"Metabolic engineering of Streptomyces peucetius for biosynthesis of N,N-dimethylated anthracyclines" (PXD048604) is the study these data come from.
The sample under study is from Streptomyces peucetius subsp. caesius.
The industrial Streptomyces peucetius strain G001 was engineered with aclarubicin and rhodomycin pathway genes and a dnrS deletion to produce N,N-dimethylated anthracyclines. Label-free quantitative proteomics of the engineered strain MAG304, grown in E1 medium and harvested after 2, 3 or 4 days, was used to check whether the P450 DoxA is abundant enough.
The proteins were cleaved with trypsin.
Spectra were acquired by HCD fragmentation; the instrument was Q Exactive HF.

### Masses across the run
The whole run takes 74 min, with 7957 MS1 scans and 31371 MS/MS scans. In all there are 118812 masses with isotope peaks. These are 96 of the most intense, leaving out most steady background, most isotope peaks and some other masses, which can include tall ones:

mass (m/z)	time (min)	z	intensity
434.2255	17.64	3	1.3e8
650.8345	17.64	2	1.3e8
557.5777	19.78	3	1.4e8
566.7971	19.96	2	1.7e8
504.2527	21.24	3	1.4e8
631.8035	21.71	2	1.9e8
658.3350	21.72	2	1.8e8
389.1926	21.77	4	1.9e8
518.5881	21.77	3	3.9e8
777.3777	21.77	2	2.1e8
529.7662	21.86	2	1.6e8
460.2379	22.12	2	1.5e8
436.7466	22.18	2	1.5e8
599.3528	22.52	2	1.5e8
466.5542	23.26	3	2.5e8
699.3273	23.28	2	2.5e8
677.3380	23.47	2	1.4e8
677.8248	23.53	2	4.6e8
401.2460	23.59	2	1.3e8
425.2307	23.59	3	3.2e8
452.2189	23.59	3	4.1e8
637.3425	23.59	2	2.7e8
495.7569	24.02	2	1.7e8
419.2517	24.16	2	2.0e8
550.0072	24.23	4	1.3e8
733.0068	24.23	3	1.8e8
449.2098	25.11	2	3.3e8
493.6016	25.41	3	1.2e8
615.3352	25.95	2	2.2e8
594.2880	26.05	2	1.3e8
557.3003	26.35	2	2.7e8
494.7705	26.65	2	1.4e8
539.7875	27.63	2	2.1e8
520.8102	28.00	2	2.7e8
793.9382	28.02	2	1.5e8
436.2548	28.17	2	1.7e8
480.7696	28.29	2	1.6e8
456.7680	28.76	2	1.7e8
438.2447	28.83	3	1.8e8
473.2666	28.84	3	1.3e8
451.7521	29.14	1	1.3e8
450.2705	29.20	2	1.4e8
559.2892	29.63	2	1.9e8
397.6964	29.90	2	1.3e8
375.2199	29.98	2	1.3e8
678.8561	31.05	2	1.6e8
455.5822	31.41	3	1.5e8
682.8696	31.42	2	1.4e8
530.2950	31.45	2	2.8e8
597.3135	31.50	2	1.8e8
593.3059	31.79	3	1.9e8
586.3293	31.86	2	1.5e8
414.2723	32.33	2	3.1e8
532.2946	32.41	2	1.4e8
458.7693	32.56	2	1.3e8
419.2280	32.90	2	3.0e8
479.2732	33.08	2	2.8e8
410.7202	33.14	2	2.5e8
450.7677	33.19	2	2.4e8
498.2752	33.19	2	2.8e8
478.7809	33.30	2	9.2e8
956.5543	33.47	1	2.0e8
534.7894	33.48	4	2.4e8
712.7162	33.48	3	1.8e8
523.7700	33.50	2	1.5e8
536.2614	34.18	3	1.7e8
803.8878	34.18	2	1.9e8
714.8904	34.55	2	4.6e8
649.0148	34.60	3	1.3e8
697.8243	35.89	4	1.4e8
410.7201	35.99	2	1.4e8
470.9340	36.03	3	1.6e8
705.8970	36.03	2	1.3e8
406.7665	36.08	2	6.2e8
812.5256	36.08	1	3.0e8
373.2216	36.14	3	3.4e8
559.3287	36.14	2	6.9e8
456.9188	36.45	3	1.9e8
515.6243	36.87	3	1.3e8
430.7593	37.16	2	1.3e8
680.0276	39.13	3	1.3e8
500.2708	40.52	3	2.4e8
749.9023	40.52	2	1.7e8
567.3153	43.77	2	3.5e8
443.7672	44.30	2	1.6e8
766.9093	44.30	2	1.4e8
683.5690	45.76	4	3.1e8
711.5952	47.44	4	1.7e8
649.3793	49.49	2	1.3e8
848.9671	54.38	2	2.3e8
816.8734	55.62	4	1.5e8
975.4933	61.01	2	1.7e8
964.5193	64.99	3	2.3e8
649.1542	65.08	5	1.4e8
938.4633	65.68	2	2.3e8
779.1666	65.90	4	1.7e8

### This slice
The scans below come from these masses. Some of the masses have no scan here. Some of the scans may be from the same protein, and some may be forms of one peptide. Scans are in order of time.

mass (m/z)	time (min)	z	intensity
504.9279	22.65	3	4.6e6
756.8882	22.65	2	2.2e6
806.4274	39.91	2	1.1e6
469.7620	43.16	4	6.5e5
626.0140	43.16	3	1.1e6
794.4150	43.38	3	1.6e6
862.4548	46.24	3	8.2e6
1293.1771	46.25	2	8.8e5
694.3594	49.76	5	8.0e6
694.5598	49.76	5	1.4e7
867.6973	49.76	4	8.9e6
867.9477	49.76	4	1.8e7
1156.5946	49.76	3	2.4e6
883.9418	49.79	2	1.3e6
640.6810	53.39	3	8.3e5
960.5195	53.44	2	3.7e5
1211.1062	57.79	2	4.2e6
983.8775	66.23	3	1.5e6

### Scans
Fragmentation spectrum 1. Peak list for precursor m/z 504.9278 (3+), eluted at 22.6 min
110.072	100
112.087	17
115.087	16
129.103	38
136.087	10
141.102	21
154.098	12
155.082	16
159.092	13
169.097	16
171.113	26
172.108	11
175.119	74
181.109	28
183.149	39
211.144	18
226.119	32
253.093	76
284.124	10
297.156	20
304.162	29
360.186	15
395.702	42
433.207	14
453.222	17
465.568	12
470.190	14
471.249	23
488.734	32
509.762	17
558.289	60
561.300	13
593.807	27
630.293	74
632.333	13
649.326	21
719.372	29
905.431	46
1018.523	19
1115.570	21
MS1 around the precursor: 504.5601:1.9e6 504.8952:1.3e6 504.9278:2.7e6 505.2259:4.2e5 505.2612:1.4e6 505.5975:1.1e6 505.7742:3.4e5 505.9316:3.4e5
Ion assignments:
y_1+ +R 175.12
y_2+ +E 304.16
y_3+ +E 433.21
y_4+ +K 561.30
y_5+ +A 632.33
y_6+ +S 719.37
y_6++ 360.19
y_8+ +GE 905.43
y_8++ 453.22
y_9+ +L 1018.52
y_9++ 509.76
y_10+ +P 1115.57
y_10++ 558.29
y_11++ +A 593.81
y_12-NH3++ 649.33
a_2+ 171.11
int(PQA) 297.16
immonium R-NH3 112.09
Leading candidate: TPQAPLGESAKEER
Confidence: 99%

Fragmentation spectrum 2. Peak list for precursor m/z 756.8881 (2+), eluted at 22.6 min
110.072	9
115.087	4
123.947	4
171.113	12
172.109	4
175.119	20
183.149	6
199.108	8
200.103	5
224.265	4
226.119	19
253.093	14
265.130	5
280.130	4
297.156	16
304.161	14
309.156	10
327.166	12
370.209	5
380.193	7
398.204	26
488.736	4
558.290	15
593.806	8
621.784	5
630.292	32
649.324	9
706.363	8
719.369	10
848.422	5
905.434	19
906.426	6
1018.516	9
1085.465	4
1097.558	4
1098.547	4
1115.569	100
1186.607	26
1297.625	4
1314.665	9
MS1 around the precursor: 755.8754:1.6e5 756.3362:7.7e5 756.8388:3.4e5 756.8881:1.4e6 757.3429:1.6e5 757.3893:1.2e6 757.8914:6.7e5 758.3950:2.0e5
The same neutral mass as scan 1, in a different charge state and at about the same time. The peaks in common include that scan's y_1+, y_2+, y_6+, y_8+, y_9+, y_10+, y_10++ and y_11++.
Ion assignments:
y_1+ +R 175.12
y_2+ +E 304.16
y_6+ 719.37
y_8+ +GE 905.43
y_9+ +L 1018.52
y_10+ +P 1115.57
y_10++ 558.29
y_11+ +A 1186.61
y_11++ 593.81
y_12+ +Q 1314.67
y_13++ +P 706.36
b_2+ +TP 199.11
b_3+ +Q 327.17
b_4+ +A 398.20
y_10-H2O+ 1097.56
y_10-NH3+ 1098.55
y_12-NH3++ 649.32
b_3-H2O+ 309.16
b_4-H2O+ 380.19
a_2+ 171.11
a_4+ 370.21
int(QA-CO) 172.11
int(QA) 200.10
int(PQ) 226.12
int(PQA) 297.16
Leading candidate: TPQAPLGESAKEER
Confidence: 99%

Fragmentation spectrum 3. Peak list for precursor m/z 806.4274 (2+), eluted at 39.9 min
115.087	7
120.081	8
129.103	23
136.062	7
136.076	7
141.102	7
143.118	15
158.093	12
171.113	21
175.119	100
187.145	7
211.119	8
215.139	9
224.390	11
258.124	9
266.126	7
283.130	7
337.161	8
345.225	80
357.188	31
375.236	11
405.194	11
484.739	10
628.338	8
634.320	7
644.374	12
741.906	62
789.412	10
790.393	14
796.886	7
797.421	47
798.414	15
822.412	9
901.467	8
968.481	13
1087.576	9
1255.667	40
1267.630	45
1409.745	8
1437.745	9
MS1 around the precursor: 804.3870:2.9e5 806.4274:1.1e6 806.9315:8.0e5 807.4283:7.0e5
Ion assignments:
y_1+ +R 175.12
y_3+ +AV 345.23
y_6+ +LAD 644.37
y_8+ +QE 901.47
y_10+ +SV 1087.58
y_12+ +PA 1255.67
y_12++ 628.34
y_14++ +AR 741.91
b_3+ +EAR 357.19
b_9+ 968.48
b_12+ +LAD 1267.63
b_12++ 634.32
b_14+ +AV 1437.75
y_1-NH3+ 158.09
b_8-NH3+ 822.41
a_14+ 1409.75
parent-H2O++ 797.42
int(AV-CO) 143.12
int(AV) 171.11
Leading candidate: EARPASVQELADAVR
Confidence: 99%

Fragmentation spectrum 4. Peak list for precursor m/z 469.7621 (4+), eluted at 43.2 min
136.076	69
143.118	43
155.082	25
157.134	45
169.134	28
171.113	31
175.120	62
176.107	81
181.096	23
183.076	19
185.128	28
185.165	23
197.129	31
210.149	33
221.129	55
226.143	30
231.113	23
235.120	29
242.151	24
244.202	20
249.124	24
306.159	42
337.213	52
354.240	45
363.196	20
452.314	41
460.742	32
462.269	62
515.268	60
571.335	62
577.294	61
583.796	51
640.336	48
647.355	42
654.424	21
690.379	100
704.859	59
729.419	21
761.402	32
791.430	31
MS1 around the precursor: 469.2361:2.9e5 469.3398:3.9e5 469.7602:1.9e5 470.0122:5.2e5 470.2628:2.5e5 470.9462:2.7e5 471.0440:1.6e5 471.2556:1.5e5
Ion assignments:
y_1+ +R 175.12
y_4+ +PGW 515.27
y_10++ 583.80
y_11++ +L 640.34
y_12++ +E 704.86
y_13++ +I 761.40
b_2+ +LA 185.13
b_3+ +G 242.15
y_6-NH3++ 363.20
a_2+ 157.13
Leading candidate: LAGLIELHGETARPGWR
Confidence: 99%
Probably mixed in: FTLDLSSR, 2+, precursor 469.75. Ions: b_2+ 249.12, y_4+ 462.27, y_5+ 577.29, y_6+ 690.38, y_7+ 791.43

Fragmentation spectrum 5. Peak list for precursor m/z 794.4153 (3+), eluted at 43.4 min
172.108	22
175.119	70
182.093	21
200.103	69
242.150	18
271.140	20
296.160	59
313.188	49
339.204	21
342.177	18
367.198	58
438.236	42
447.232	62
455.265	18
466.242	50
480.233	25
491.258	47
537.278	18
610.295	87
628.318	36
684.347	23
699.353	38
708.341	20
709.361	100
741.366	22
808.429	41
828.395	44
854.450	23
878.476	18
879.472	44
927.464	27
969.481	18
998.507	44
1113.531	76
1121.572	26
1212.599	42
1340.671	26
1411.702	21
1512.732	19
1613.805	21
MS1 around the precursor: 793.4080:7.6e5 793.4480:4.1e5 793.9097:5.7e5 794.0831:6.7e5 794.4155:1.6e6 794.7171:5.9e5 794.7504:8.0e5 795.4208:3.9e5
Ion assignments:
y_1+ +R 175.12
y_5+ 491.26
y_6+ +H 628.32
y_7+ +A 699.35
y_8+ +E 828.40
y_9+ +V 927.46
y_10+ +A 998.51
y_11+ +D 1113.53
y_12+ +V 1212.60
y_13+ +Q 1340.67
y_14+ +A 1411.70
y_15+ +T 1512.73
y_16+ +T 1613.81
b_2+ +QA 200.10
b_3+ +L 313.19
b_5+ +AA 455.27
b_2-H2O+ 182.09
b_3-NH3+ 296.16
b_4-NH3+ 367.20
b_5-NH3+ 438.24
a_2+ 172.11
int(QL) 242.15
int(AAQ) 271.14
int(AAAQ) 342.18
Leading candidate: QALAAAQLTTAQVDAVEAHGTGTR at M+1
Confidence: 99%

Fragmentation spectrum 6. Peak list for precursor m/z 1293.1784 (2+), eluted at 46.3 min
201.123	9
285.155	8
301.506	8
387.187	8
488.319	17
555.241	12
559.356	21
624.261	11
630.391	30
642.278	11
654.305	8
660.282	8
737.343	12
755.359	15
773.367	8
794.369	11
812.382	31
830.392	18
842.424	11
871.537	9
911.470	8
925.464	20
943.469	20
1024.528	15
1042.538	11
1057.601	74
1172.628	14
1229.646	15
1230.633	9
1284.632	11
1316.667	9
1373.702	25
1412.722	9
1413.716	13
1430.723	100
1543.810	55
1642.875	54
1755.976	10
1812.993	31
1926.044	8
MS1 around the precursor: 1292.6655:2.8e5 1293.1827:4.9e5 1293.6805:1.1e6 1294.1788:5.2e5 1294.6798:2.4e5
Ion assignments:
y_4+ 488.32
y_5+ +A 559.36
y_6+ +A 630.39
y_8+ +QI 871.54
y_10+ +GE 1057.60
y_11+ +N[Deamidated] 1172.63
y_12+ +G 1229.65
y_13+ +S 1316.67
y_14+ +G 1373.70
y_15+ +G 1430.72
y_16+ +I 1543.81
y_17+ +V 1642.88
y_18+ +I 1755.98
y_19+ +G 1812.99
b_2+ +TV 201.12
b_4+ +AD 387.19
b_7+ +EGS 660.28
b_8+ +L 773.37
b_9+ +G 830.39
b_10+ +I 943.47
b_11+ +V 1042.54
b_16+ 1413.72
y_15-H2O+ 1412.72
b_6-H2O+ 555.24
b_7-H2O+ 642.28
b_8-H2O+ 755.36
b_9-H2O+ 812.38
b_10-H2O+ 925.46
b_11-H2O+ 1024.53
Leading candidate: TVADEGSLGIVIGGSGN[Deamidated]GEQIAANKVK
Confidence: 99%

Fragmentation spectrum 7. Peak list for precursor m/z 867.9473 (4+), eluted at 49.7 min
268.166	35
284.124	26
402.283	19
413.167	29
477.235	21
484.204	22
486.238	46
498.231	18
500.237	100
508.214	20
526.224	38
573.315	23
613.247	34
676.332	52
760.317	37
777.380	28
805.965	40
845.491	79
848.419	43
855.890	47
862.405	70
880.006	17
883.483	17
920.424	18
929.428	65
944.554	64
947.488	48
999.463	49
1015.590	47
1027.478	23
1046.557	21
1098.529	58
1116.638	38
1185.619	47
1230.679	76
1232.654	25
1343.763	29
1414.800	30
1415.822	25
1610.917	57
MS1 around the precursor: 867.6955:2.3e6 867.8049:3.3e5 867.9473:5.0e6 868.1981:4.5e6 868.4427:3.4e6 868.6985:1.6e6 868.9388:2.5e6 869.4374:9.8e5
Ion assignments:
y_3+ +VKR 402.28
y_7+ 845.49
y_8+ +V 944.55
y_9+ +A 1015.59
y_10+ +T 1116.64
y_11+ +N 1230.68
y_12+ +I 1343.76
y_13+ +A 1414.80
y_15+ +PV 1610.92
y_15++ 805.97
y_22++ 1185.62
b_5+ 526.22
b_9+ 862.41
b_10+ +H 999.46
b_10++ 500.24
b_11+ +V 1098.53
b_17++ 855.89
b_18++ +F 929.43
b_20++ +PV 1027.48
b_3-H2O+ 284.12
b_5-H2O+ 508.21
b_18-H2O++ 920.42
a_5+ 498.23
int(PVA) 268.17
int(PDAE) 413.17
int(PDAEA) 484.20
int(PAPAHV) 573.32
int(PDAEAE) 613.25
Leading candidate: EATSHPAPAHVPDAEAEFPVAINTAVSQEVVKR at M+1
Confidence: 90%

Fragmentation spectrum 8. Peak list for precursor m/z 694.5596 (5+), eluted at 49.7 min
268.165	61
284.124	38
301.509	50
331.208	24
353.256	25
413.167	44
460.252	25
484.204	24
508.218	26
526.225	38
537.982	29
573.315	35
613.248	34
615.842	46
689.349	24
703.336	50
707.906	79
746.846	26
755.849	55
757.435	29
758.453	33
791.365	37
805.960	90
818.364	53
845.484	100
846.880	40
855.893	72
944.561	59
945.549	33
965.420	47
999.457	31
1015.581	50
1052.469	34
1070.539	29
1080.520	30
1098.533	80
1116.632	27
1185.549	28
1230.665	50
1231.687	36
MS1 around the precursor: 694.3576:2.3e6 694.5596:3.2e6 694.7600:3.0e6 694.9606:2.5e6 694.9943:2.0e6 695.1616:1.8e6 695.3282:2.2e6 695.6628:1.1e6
Ion assignments:
y_6+ 758.45
y_7+ +S 845.48
y_8+ +V 944.56
y_9+ +A 1015.58
y_10+ +T 1116.63
y_11+ +N 1230.67
y_11++ 615.84
y_13++ +AI 707.91
y_14++ +V 757.44
y_15++ +P 805.96
b_5+ 526.23
b_8+ +PAP 791.37
b_10+ +AH 999.46
b_11+ +V 1098.53
b_15++ 755.85
b_17++ +AE 855.89
b_3-H2O+ 284.12
b_5-H2O+ 508.22
b_11-H2O+ 1080.52
b_15-H2O++ 746.85
b_17-H2O++ 846.88
a_11+ 1070.54
int(PVA) 268.17
int(PDAE) 413.17
int(PDAEA) 484.20
int(PAPAHV) 573.32
int(PDAEAE) 613.25
Leading candidate: EATSHPAPAHVPDAEAEFPVAINTAVSQEVVKR at M+1
Confidence: 90%

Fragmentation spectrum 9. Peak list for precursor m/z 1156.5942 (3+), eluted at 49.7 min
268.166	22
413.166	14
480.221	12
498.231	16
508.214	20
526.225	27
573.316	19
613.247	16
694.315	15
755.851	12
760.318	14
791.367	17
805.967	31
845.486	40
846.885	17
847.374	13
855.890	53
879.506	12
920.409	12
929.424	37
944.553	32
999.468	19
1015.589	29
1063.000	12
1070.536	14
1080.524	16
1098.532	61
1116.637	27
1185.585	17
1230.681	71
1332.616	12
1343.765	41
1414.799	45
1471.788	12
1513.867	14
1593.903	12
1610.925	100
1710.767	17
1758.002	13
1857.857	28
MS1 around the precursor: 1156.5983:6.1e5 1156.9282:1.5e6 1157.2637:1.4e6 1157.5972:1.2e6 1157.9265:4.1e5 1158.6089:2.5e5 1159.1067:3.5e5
Ion assignments:
y_7+ 845.49
y_8+ +V 944.55
y_9+ +A 1015.59
y_10+ +T 1116.64
y_11+ +N 1230.68
y_12+ +I 1343.77
y_13+ +A 1414.80
y_14+ +V 1513.87
y_15+ +P 1610.93
y_15++ 805.97
y_16+ +F 1758.00
y_16++ 879.51
b_5+ 526.23
b_7+ +PA 694.32
b_8+ +P 791.37
b_10+ +AH 999.47
b_11+ +V 1098.53
b_15++ 755.85
b_17+ +AE 1710.77
b_17++ 855.89
b_18+ +F 1857.86
b_18++ 929.42
b_21++ +PVA 1063.00
y_15-NH3+ 1593.90
b_5-H2O+ 508.21
b_11-H2O+ 1080.52
b_17-H2O++ 846.89
a_5+ 498.23
a_11+ 1070.54
int(PVA) 268.17
int(PDAE) 413.17
int(PAPAHV) 573.32
int(PDAEAE) 613.25
Leading candidate: EATSHPAPAHVPDAEAEFPVAINTAVSQEVVKR
Confidence: 99%

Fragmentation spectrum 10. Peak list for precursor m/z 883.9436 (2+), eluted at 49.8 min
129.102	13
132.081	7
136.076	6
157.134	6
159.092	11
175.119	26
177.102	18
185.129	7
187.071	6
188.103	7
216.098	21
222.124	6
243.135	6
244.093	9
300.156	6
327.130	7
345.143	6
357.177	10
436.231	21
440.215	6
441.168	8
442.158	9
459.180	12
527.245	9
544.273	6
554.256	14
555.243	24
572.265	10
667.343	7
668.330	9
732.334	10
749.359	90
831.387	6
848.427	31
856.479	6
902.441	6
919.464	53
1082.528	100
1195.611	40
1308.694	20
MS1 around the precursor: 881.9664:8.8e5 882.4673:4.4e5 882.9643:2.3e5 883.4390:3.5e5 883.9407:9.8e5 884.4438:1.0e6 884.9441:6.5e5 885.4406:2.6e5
Ion assignments:
y_1+ +R 175.12
y_4+ +GGF 436.23
y_7+ +PSE 749.36
y_10+ +YAV 1082.53
y_11+ +I 1195.61
y_12+ +L 1308.69
b_2+ +NT 216.10
b_5+ +GGE 459.18
b_6+ +L 572.27
y_7-NH3+ 732.33
b_5-H2O+ 441.17
b_5-NH3+ 442.16
b_6-H2O+ 554.26
b_6-NH3+ 555.24
b_7-H2O+ 667.34
b_7-NH3+ 668.33
b_8-NH3+ 831.39
a_2+ 188.10
a_6+ 544.27
int(GE) 187.07
int(EL) 243.14
int(GGE) 244.09
int(GEL) 300.16
int(TGGE) 345.14
int(GGEL) 357.18
immonium Y 136.08
Leading candidate: NTGGELIYAVPSEGGFR
Confidence: 99%

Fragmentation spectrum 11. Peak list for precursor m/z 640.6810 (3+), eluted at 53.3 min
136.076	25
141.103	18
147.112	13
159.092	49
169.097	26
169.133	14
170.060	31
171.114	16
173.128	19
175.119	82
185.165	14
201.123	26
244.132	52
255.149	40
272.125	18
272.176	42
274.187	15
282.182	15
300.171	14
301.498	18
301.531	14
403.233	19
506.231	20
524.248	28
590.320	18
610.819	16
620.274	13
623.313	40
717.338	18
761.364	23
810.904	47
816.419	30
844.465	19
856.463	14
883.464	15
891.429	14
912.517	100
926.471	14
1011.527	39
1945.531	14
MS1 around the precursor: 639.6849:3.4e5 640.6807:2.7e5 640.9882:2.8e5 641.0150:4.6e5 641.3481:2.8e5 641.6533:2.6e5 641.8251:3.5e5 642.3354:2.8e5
Ion assignments:
y_1+ +R 175.12
y_2+ +V 274.19
y_3+ +E 403.23
y_8+ 912.52
b_5+ 524.25
b_6+ +V 623.31
y_17-NH3++ 883.46
b_5-H2O+ 506.23
b_9-H2O+ 891.43
int(PAL) 282.18
Leading candidate: HLDSAVQGTVPALLDEVR
Confidence: 90%

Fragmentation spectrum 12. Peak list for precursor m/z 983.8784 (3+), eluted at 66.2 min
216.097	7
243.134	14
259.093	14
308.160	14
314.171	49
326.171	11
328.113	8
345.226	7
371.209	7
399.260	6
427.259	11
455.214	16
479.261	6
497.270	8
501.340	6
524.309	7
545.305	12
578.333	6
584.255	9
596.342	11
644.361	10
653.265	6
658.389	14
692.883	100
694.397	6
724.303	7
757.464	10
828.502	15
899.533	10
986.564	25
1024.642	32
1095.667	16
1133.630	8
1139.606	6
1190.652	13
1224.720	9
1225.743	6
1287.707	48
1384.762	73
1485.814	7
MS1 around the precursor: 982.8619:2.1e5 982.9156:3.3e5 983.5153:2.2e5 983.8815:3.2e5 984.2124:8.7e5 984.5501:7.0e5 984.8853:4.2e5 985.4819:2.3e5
Ion assignments:
y_3+ +VAR 345.23
y_5+ +AE 545.31
y_6+ +I 658.39
y_7+ +V 757.46
y_8+ +A 828.50
y_9+ +A 899.53
y_10+ +S 986.56
y_11+ +F 1133.63
y_12+ +G 1190.65
y_13+ +P 1287.71
y_13++ 644.36
y_14+ +P 1384.76
y_14++ 692.88
y_15+ +T 1485.81
b_3+ +LAE 314.17
b_4+ +L 427.26
b_5+ +P 524.31
a_4+ 399.26
int(NT) 216.10
int(EL) 243.13
int(PLGGTA) 497.27
Leading candidate: LAELPLGGTAVGTGINTPPGFSAAVIAEVAR
Confidence: 98%

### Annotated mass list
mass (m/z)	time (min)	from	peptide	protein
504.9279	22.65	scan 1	TPQAPLGESAKEER	argR
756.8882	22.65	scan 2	TPQAPLGESAKEER	argR
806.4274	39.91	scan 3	EARPASVQELADAVR	-
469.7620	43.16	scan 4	LAGLIELHGETARPGWR	PBS lyase (A0ABY6I376)
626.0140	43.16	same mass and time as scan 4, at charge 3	LAGLIELHGETARPGWR	PBS lyase (A0ABY6I376)
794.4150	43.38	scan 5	QALAAAQLTTAQVDAVEAHGTGTR at M+1	-
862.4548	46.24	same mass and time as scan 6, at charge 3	TVADEGSLGIVIGGSGN[Deamidated]GEQIAANKVK	-
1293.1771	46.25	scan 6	TVADEGSLGIVIGGSGN[Deamidated]GEQIAANKVK	-
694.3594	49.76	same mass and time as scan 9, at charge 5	EATSHPAPAHVPDAEAEFPVAINTAVSQEVVKR	-
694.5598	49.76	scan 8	EATSHPAPAHVPDAEAEFPVAINTAVSQEVVKR at M+1	-
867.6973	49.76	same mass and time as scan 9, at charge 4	EATSHPAPAHVPDAEAEFPVAINTAVSQEVVKR	-
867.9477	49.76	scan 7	EATSHPAPAHVPDAEAEFPVAINTAVSQEVVKR at M+1	-
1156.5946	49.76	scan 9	EATSHPAPAHVPDAEAEFPVAINTAVSQEVVKR	-
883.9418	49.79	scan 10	NTGGELIYAVPSEGGFR	argR
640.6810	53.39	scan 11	HLDSAVQGTVPALLDEVR	PBS lyase (A0ABY6I376)
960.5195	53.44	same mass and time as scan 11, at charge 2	HLDSAVQGTVPALLDEVR	PBS lyase (A0ABY6I376)
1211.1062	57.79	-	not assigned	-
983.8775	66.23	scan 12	LAELPLGGTAVGTGINTPPGFSAAVIAEVAR	-

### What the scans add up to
- Scans 1, 2 and 10: 2 peptides of Arginine repressor (argR, A0ABY6I586). These scans cover residues 70-100 of its 178 residues.
- Scans 4 and 11: 2 peptides of PBS lyase (OGH68_08030, A0ABY6I376). These scans cover residues 79-95 and 376-393 of its 432 residues.